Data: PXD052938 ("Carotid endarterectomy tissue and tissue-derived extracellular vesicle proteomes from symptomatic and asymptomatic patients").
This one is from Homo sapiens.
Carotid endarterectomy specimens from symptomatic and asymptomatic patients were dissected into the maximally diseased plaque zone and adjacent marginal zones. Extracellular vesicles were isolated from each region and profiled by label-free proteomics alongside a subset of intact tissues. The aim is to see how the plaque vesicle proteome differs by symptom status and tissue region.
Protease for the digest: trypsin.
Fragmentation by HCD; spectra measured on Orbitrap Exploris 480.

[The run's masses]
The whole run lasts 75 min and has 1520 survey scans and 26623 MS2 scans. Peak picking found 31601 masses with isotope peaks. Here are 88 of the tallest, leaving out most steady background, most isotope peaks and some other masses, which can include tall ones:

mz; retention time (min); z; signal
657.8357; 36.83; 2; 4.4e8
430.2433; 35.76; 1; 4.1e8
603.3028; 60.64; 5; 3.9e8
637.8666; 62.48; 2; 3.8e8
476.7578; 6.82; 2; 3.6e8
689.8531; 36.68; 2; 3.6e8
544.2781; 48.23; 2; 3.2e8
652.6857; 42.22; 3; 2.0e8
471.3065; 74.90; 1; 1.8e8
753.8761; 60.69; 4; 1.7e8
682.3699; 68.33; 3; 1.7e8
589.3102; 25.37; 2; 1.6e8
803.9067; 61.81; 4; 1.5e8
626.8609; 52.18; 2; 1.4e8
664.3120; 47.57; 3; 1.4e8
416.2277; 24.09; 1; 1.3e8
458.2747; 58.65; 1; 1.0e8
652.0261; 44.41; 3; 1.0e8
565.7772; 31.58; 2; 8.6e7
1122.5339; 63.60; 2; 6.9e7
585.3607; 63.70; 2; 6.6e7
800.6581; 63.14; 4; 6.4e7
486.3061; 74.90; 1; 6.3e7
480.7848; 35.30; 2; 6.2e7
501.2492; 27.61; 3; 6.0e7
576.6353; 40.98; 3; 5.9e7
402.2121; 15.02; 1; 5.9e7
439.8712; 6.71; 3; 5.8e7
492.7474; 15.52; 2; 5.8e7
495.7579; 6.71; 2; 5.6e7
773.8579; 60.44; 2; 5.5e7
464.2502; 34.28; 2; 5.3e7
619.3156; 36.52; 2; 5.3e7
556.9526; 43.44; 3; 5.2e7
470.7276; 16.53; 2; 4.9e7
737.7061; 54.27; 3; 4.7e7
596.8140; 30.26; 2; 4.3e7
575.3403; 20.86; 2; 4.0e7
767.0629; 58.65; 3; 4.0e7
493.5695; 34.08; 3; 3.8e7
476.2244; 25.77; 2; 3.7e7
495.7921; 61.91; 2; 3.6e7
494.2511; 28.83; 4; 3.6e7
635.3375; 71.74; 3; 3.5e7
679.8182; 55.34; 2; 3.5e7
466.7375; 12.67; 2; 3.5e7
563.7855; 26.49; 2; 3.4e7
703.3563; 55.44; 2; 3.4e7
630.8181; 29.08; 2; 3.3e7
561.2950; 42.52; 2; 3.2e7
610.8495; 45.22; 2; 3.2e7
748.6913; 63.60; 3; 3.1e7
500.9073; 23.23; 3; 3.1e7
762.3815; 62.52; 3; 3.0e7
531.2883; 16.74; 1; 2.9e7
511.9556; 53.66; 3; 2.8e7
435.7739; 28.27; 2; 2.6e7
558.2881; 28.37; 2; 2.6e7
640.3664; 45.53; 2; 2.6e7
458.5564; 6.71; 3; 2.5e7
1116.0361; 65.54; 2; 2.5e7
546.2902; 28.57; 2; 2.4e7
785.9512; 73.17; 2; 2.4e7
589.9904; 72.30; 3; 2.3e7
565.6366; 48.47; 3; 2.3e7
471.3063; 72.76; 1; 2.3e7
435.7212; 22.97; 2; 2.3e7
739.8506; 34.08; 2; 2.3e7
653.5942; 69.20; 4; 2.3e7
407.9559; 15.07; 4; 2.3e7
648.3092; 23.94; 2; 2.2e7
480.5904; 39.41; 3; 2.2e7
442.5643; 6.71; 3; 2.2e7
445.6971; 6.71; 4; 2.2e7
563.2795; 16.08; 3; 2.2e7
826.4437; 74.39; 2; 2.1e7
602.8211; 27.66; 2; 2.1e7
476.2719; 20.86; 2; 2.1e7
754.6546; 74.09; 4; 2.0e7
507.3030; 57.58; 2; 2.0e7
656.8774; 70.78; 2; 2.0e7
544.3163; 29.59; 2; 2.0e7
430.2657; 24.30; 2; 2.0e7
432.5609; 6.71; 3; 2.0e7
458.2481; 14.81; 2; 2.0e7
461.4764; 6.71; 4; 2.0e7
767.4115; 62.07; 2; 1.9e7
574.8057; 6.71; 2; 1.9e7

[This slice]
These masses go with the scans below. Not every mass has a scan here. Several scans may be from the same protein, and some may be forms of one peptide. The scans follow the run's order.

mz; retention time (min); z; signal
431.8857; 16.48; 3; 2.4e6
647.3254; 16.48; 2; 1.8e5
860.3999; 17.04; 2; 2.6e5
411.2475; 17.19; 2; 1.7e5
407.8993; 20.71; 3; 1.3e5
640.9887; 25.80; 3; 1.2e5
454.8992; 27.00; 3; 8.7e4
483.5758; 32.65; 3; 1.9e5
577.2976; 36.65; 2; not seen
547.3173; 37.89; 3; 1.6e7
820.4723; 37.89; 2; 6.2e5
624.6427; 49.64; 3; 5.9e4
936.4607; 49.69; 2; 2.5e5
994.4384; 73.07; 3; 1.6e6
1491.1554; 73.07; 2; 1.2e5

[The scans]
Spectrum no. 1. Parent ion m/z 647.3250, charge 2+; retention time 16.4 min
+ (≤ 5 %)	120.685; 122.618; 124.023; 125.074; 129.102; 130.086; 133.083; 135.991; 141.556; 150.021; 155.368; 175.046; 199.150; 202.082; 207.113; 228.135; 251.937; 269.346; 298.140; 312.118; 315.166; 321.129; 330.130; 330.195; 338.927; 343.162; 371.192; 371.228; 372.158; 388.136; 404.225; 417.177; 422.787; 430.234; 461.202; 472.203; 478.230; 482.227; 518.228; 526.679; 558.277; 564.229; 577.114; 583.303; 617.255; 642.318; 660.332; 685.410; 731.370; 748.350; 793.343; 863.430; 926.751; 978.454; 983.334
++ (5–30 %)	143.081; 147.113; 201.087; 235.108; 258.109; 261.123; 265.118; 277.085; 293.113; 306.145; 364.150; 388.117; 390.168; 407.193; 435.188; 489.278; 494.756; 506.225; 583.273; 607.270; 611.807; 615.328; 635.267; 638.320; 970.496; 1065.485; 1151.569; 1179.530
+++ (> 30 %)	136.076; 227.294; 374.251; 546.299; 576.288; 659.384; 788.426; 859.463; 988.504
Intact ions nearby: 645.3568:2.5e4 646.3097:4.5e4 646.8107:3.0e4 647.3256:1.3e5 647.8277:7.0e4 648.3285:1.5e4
Candidates:
#1 AAYEAELGDARK (almost certain, 99%)
Protein: Prelamin-A/C (LMNA, P02545)
Peak labels:
136.076: imm. Y
859.463: y8+
788.426: y7+
546.299: y5+
576.288: y10++
659.384: y6+
988.504: y9+
374.251: y3+
293.113: internal-YE
435.188: b4+
306.145: b3+
1151.569: y10+
611.807: y11++
265.118: internal-YE-CO
364.150: internal-AYE
494.756: y9++
635.267: b6+
143.081: b2+
489.278: y4+
638.320: precursor-H2O++
506.225: b5+
407.193: a4+
201.087: internal-EA
607.270: a6+
147.113: y1+
970.496: y9-H2O+
235.108: internal-AY
478.230: a5+
748.350: b7+
371.192: internal-AELG
617.255: b6-H2O+
430.234: y8++
417.177: b4-H2O+
129.102: y1-H2O+
330.195: y6++
130.086: y1-NH3+
207.113: internal-AY-CO
312.118: internal-EAE-H2O
330.130: internal-EAE

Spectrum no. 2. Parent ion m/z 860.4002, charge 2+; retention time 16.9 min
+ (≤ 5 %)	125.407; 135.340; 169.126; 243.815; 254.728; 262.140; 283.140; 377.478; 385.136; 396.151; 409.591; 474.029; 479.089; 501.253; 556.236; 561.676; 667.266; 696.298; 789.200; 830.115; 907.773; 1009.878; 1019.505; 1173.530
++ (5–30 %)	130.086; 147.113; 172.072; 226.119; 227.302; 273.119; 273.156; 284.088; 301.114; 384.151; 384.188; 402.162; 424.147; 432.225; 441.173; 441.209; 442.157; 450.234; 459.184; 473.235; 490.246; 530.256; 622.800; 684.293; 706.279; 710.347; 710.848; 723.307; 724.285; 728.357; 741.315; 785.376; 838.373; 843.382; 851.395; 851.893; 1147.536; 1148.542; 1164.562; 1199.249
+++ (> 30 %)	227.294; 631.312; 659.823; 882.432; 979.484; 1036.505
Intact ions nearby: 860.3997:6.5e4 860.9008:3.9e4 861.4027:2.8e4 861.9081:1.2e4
Candidates:
#1 NGETGPQGPPGPTGPGGDK (almost certain, 99%)
Protein: Collagen alpha-1(III) chain (COL3A1, P02461)
Peak labels:
979.484: y11+
1036.505: y12+
659.823: y15++
882.432: y10+
728.357: y8+
530.256: y6+
473.235: y5+
741.315: b8+
301.114: b3+
710.848: y16++ 13C
785.376: y9+
710.347: y16++
851.893: precursor-NH3++
172.072: b2+
622.800: y14-NH3++
226.119: internal-PQ
684.293: b7+
402.162: b4+
384.188: y9-H2O++
459.184: b5+
384.151: b4-H2O+
723.307: b8-H2O+
284.088: b3-NH3+
442.157: b5-NH3+
441.173: b5-H2O+
838.373: b9+
851.395: precursor-H2O++
724.285: b8-NH3+
147.113: y1+
1164.562: y13+
490.246: y11++
130.086: y1-NH3+
273.119: a3+
1148.542: y13-NH3+ 13C
450.234: internal-PPGPT
1147.536: y13-NH3+
556.236: b6+
262.140: y2+
385.136: b4-NH3+
667.266: b7-NH3+
283.140: internal-GPQ

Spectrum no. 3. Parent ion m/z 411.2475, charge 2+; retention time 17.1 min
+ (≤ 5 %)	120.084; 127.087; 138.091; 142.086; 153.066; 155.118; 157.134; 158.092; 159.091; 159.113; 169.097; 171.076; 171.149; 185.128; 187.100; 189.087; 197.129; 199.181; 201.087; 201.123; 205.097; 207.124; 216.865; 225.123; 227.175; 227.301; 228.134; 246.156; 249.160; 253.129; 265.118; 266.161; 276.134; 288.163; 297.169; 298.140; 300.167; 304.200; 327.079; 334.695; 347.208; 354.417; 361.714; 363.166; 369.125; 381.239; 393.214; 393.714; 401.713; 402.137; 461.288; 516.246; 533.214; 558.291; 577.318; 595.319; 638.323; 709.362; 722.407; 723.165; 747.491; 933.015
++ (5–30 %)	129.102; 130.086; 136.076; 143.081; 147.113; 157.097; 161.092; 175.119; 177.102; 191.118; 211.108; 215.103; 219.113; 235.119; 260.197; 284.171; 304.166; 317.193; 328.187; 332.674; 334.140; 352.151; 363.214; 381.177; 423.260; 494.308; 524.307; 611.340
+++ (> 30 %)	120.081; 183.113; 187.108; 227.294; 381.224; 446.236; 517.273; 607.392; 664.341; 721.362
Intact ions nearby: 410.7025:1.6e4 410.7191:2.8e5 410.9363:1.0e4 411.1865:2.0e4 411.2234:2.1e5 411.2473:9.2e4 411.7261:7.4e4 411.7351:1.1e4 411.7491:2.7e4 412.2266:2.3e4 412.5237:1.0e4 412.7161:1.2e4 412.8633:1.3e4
Candidates:
#1 DVLLPHK (highly likely, 95%)
Protein: Target of Nesh-SH3 (ABI3BP, Q7Z7G0)
Peak labels:
187.108: a2+
381.224: y3+
607.392: y5+
147.113: y1+
129.102: y1-H2O+
215.103: b2+
423.260: b4-H2O+
284.171: y2+
494.308: y4+
130.086: y1-NH3+
328.187: b3+
363.214: y3-H2O+
304.200: y5++
266.161: y2-H2O+
461.288: internal-LLPH

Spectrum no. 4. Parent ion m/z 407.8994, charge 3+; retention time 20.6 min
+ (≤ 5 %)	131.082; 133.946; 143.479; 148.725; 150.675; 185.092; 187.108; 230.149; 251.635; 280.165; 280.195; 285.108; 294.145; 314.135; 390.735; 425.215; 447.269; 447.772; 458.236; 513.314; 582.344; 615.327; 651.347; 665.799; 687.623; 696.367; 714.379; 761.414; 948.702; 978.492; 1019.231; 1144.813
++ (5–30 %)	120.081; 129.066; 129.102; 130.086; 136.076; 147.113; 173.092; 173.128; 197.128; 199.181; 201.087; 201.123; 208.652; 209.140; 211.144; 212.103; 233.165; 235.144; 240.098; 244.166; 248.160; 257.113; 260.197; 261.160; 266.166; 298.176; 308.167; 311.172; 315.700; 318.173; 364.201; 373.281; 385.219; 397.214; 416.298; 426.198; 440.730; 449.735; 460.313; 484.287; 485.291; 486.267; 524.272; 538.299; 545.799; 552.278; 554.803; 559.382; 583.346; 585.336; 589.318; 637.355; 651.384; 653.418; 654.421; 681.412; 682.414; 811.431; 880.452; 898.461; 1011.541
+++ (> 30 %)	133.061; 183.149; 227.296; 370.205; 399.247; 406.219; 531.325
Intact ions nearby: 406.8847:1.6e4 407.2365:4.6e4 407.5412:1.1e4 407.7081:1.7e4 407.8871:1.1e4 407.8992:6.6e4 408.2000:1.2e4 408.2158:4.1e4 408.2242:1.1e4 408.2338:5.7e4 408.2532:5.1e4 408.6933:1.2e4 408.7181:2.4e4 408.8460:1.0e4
Candidates:
#1 IPLSPEVTHTK (almost certain, 99%)
Protein: Target of Nesh-SH3 (ABI3BP, Q7Z7G0)
Peak labels:
370.205: y10+++
183.149: a2+
406.219: y7++
147.113: y1+
211.144: b2+
129.102: y1-H2O+
130.086: y1-NH3+
298.176: internal-PLS
898.461: y8+
486.267: y4+
811.431: y7+
449.735: y8++
554.803: y10++
524.272: internal-PLSPE
385.219: y3+
248.160: y2+
545.799: y10-H2O++
585.336: y5+
397.214: y7-H2O++
1011.541: y9+
637.355: b6+
440.730: y8-H2O++
880.452: y8-H2O+
314.135: internal-SPE
714.379: y6+
696.367: y6-H2O+
230.149: y2-H2O+
280.165: internal-PLS-H2O

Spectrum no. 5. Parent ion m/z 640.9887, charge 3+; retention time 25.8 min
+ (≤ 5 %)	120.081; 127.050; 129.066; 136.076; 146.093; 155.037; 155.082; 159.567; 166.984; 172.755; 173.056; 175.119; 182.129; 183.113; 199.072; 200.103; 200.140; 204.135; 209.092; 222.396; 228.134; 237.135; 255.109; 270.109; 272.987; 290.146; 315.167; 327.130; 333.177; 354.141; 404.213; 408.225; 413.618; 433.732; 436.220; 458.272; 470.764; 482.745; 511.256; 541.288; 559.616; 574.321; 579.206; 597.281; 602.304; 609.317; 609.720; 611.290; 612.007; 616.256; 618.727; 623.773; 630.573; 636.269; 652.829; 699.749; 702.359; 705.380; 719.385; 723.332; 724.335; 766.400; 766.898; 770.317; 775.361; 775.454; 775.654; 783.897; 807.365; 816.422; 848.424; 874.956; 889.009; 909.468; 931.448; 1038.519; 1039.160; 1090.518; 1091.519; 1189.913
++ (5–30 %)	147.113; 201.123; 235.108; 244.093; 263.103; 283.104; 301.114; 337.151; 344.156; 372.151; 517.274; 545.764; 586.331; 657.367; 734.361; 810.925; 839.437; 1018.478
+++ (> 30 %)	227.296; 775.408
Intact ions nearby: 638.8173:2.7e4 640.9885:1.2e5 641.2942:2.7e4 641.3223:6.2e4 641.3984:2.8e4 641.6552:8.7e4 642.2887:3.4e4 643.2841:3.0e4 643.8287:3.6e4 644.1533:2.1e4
Candidates:
#1 GDAGAP[Oxidation]GERGPP[Oxidation]GLAGAP[Oxidation]GLR (less likely, 35%)
Protein: Collagen alpha-1(III) chain (COL3A1, P02461), if the peptide is right
Peak labels:
775.408: y16++
839.437: y18++
372.151: b5+
244.093: b3+
657.367: y7+
301.114: b4+
810.925: y17++
344.156: a5+
586.331: y6+
283.104: b4-H2O+
874.956: y19++
458.272: y4+
766.898: y16-NH3++
354.141: b5-H2O+
175.119: y1+
766.400: y16-H2O++
200.103: internal-AGA
173.056: b2+
470.764: y10++

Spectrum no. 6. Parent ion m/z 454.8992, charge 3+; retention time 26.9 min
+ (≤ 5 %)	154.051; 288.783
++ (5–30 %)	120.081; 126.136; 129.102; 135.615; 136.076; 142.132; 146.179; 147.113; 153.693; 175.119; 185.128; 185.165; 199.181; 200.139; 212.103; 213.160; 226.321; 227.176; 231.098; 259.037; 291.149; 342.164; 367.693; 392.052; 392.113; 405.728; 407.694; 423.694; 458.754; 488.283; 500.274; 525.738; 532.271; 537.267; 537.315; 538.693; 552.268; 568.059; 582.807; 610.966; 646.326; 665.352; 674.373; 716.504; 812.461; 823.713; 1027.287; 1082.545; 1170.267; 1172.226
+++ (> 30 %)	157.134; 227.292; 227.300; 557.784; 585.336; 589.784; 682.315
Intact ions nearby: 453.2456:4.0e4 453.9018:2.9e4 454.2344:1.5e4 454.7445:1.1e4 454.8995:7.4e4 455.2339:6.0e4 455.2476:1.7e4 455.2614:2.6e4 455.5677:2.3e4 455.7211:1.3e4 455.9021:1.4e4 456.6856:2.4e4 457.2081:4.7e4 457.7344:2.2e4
Candidates:
#1 ALDM[Oxidation]EIHAYRK (almost certain, 99%)
Protein: Prelamin-A/C (LMNA, P02545)
Peak labels:
157.134: a2+
589.784: y9++
557.784: y9-CH4SO++
674.373: y5+
532.271: y8++
646.326: y10++
392.113: internal-DM[Oxidation]E
147.113: y1+
136.076: imm. Y
129.102: y1-H2O+
185.128: b2+
500.274: y8-CH4SO++
537.315: y4+
458.754: y7++

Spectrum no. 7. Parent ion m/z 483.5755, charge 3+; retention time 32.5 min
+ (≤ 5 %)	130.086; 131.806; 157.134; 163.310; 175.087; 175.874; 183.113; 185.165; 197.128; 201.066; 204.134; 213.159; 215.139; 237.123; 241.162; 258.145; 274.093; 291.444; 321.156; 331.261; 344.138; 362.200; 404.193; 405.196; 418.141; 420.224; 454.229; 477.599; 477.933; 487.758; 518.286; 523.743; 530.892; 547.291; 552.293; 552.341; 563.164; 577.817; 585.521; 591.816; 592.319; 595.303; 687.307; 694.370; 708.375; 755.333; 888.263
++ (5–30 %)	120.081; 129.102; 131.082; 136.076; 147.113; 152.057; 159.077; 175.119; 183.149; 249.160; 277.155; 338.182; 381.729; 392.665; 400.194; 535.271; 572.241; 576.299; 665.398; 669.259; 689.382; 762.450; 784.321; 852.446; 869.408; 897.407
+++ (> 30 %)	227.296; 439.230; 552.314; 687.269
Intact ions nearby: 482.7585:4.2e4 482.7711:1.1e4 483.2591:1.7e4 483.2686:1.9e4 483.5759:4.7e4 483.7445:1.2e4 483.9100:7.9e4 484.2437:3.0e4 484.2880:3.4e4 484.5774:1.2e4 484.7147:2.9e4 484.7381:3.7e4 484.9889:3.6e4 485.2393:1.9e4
Candidates:
#1 RQN[Deamidated]GDDPLLTYR (highly likely, 90%)
#2 RQ[Deamidated]NGDDPLLTYR (less likely, 5%)
Protein: Prelamin-A/C (LMNA, P02545)
Peak labels for the first candidate:
687.269: b6+
552.314: y4+
439.230: y3+
665.398: y5+
897.407: b8+
784.321: b7+
175.119: y1+
572.241: b5+
400.194: b3+
338.182: y2+
136.076: imm. Y
669.259: b6-H2O+
381.729: y6++
762.450: y6+
392.665: b7++
869.408: a8+
215.139: internal-LT
197.128: internal-LT-H2O
321.156: y2-NH3+
344.138: b6++

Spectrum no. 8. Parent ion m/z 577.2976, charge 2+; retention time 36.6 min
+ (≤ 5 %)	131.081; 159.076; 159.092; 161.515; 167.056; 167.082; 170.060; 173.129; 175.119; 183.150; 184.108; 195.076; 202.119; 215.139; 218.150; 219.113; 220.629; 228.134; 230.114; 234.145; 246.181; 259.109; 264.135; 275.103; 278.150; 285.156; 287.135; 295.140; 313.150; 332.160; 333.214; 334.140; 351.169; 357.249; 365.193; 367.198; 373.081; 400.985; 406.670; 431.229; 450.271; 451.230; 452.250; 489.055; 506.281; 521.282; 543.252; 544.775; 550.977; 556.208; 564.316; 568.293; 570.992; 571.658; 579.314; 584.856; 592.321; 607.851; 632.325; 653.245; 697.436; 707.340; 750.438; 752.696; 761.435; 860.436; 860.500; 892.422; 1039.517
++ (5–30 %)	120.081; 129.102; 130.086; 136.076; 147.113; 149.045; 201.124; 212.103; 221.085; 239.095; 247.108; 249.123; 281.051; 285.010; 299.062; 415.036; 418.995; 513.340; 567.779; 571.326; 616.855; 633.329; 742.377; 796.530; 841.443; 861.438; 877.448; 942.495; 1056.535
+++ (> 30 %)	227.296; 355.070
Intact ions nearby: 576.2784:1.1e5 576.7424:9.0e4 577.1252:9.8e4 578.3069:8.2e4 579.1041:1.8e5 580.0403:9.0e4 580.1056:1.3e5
Candidates:
#1 PNTVYEFGVK (almost certain, 99%)
Protein: Target of Nesh-SH3 (ABI3BP, Q7Z7G0)
Peak labels:
742.377: y6+
147.113: y1+
120.081: imm. F
942.495: y8+
1056.535: y9+
212.103: b2+
129.102: y1-H2O+
136.076: imm. Y
841.443: y7+
130.086: y1-NH3+
184.108: a2+
450.271: y4+
568.293: precursor-H2O++
313.150: b3+
1039.517: y9-NH3+
246.181: y2+
295.140: b3-H2O+
579.314: y5+
195.076: b2-NH3+
285.156: a3+
334.140: internal-EFG

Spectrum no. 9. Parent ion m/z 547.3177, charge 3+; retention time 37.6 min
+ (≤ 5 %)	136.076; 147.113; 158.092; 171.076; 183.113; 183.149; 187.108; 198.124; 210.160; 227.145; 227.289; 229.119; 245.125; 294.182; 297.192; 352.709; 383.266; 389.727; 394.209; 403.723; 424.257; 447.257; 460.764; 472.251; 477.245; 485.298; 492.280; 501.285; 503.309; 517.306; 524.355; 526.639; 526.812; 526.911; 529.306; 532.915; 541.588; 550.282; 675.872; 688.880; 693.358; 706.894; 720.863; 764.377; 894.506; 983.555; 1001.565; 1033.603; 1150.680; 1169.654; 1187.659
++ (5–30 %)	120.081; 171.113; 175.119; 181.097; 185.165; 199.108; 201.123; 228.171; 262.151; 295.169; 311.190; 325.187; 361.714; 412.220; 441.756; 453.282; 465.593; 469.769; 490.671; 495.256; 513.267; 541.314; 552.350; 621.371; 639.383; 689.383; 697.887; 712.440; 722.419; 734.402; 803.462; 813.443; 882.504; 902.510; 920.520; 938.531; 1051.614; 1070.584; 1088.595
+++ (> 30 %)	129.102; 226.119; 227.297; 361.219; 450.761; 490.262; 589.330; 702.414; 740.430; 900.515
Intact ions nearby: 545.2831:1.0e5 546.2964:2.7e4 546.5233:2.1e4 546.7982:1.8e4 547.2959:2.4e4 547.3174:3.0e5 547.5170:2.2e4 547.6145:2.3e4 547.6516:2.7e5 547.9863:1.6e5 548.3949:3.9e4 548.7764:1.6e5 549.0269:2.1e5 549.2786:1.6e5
Candidates:
#1 KVPQVSTPTLVEVSR (almost certain, 99%)
Protein: Albumin (ALB, P02768)
Peak labels:
490.262: y4+
589.330: y5+
450.761: y8++
702.414: y6+
900.515: y8+
361.219: y3+
740.430: b7+
226.119: internal-PQ
803.462: y7+
920.520: b9-H2O+
938.531: b9+
1051.614: b10+
325.187: internal-VPQ
228.171: b2+
199.108: internal-TP
201.123: internal-VE-CO
175.119: y1+
552.350: b5+
171.113: internal-TP-CO
262.151: y2+
513.267: internal-PQVST
453.282: b4+
181.097: internal-TP-H2O
697.887: y13-H2O++
722.419: b7-H2O+
882.504: y8-H2O+
311.190: b6-H2O++
361.714: b7-H2O++
541.314: precursor-H2O+++
639.383: b6+
712.440: a7+
412.220: internal-PQVS
621.371: b6-H2O+
295.169: y5++
1070.584: y10-H2O+
1088.595: y10+
441.756: y8-H2O++
469.769: b9++
460.764: b9-H2O++
1169.654: y11-H2O+
229.119: internal-VE
517.306: b10-H2O++
492.280: y9-H2O++
245.125: y2-NH3+
472.251: y4-H2O+
210.160: b2-H2O+
1001.565: y9+
198.124: internal-PQ-CO
187.108: internal-VS
501.285: y9++
424.257: internal-VPQV
1150.680: b11+
1187.659: y11+
706.894: y13++
983.555: y9-H2O+
1033.603: b10-H2O+
158.092: y1-NH3+
227.145: b4++
524.355: a5+

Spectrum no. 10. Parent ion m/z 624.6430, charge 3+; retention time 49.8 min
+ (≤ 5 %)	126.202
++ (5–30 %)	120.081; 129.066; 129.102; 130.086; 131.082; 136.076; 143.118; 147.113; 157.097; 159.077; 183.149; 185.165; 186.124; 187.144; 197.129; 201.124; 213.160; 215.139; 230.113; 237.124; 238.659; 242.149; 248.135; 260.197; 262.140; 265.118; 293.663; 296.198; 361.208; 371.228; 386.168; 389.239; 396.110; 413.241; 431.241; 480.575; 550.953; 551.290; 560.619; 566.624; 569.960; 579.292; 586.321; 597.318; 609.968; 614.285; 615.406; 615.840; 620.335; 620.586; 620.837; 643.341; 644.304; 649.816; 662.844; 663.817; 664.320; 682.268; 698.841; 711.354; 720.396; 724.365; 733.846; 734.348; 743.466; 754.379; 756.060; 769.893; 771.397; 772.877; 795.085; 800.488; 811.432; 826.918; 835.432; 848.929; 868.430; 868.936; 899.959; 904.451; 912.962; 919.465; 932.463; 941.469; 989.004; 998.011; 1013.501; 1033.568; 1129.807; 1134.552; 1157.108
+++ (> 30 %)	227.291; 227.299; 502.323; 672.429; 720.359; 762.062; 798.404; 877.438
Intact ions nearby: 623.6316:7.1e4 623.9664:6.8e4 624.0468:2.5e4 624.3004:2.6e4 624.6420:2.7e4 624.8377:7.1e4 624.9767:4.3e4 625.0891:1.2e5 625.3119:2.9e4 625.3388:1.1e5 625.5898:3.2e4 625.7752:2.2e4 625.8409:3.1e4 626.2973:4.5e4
Candidates:
#1 VGNPFELDTQQGPQVDK (highly likely, 90%)
Protein: Aldehyde dehydrogenase X, mitochondrial (ALDH1B1, P30837)
Peak labels:
643.341: y6+
120.081: imm. F
262.140: y2+
147.113: y1+
129.102: a2+
130.086: y1-NH3+
771.397: y7+
157.097: b2+
586.321: y5+
644.304: b6+
361.208: y3+
754.379: y7-NH3+
293.663: y5++
Probably co-isolated: IVSRPEELREDDVGTGAGLLEIK (4+, m/z 624.84): b2+ 213.160, y2+ 260.197, y3+ 389.239, y4+ 502.323, y5+ 615.406, y6+ 672.429, y7+ 743.466, y8+ 800.488, b7+ 811.432

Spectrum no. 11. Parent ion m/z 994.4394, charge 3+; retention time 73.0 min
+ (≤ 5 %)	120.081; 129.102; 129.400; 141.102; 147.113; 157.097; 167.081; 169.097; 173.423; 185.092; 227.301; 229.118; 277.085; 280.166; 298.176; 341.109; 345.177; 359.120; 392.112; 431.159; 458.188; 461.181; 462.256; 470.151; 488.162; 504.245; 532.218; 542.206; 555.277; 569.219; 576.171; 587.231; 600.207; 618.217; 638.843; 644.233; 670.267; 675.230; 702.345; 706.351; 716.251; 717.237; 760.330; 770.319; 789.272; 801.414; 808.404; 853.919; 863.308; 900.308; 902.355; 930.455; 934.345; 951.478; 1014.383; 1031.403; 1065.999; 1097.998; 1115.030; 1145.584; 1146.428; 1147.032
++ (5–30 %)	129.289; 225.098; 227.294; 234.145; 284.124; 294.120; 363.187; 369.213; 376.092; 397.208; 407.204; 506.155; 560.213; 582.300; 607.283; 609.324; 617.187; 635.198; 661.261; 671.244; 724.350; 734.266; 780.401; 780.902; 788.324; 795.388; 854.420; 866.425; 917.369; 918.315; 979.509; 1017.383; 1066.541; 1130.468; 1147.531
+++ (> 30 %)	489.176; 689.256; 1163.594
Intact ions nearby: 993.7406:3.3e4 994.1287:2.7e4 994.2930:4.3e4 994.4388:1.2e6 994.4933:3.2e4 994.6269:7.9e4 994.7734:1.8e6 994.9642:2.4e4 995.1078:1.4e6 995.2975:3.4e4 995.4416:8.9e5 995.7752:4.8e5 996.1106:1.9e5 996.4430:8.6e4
Candidates:
#1 SHC[Trioxidation]IAEVENDEM[Oxidation]PADLPSLAADFVESK (highly likely, 90%)
Protein: Albumin (ALB, P02768)
Peak labels:
1163.594: y11+
689.256: b6+
489.176: b4+
284.124: internal-PAD
788.324: b7+
376.092: b3+
866.425: y8+
560.213: b5+
582.300: y11++
780.902: y15++ 13C
795.388: y7+
780.401: y15++
369.213: internal-PSLA
1066.541: y10+
234.145: y2+
724.350: y6+
609.324: y5+
225.098: b2+
397.208: internal-PADL
363.187: y3+
979.509: y9+
506.155: internal-NDEM[Oxidation]
671.244: b6-H2O+
917.369: b8+
854.420: y16++ 13C
661.261: a6+
462.256: y4+
359.120: internal-END
1031.403: b9+
345.177: y3-H2O+
431.159: internal-M[Oxidation]PAD
853.919: y16++
277.085: internal-EM[Oxidation]
185.092: internal-PS
392.112: internal-DEM[Oxidation]
1146.428: b10+
1145.584: y11-H2O+
461.181: a4+
532.218: a5+
280.166: internal-LPS-H2O
169.097: internal-PA
638.843: y12++
555.277: internal-PSLAAD
760.330: a7+
458.188: internal-VEND
298.176: internal-LPS
147.113: y1+
1147.032: y21++
141.102: internal-PA-CO
542.206: b5-H2O+
229.118: internal-EV
1115.030: y21-CH4SO++
157.097: internal-PS-CO
341.109: internal-END-H2O
129.102: y1-H2O+
488.162: internal-ENDE
770.319: b7-H2O+
1014.383: b9-NH3+
167.081: internal-PS-H2O
120.081: imm. F

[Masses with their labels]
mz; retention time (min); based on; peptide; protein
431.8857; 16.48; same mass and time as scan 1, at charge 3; AAYEAELGDARK; LMNA
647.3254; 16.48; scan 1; AAYEAELGDARK; LMNA
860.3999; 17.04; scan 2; NGETGPQGPPGPTGPGGDK; COL3A1
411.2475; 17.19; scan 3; DVLLPHK; ABI3BP
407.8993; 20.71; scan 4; IPLSPEVTHTK; ABI3BP
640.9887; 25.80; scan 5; GDAGAP[Oxidation]GERGPP[Oxidation]GLAGAP[Oxidation]GLR (only a guess); COL3A1, if the peptide is right
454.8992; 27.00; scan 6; ALDM[Oxidation]EIHAYRK; LMNA
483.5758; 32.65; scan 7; RQN[Deamidated]GDDPLLTYR (site uncertain); LMNA
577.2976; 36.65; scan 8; PNTVYEFGVK; ABI3BP
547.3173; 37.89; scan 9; KVPQVSTPTLVEVSR; ALB
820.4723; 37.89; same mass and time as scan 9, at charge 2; KVPQVSTPTLVEVSR; ALB
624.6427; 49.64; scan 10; VGNPFELDTQQGPQVDK; ALDH1B1
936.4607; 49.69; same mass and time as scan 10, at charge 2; VGNPFELDTQQGPQVDK; ALDH1B1
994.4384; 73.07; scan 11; SHC[Trioxidation]IAEVENDEM[Oxidation]PADLPSLAADFVESK; ALB
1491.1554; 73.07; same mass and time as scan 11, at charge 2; SHC[Trioxidation]IAEVENDEM[Oxidation]PADLPSLAADFVESK; ALB

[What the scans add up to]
- Scans 1, 6 and 7: 3 peptides of Prelamin-A/C (LMNA, P02545). These scans cover residues 79-90, 368-378 and 471-482 of its 664 residues.
- Scans 3, 4 and 8: 3 peptides of Target of Nesh-SH3 (ABI3BP, Q7Z7G0). These scans cover residues 186-195, 514-524 and 579-585 of its 1068 residues.
- Scans 9 and 11: 2 peptides of Albumin (ALB, P02768). These scans cover residues 311-337 and 438-452 of its 609 residues.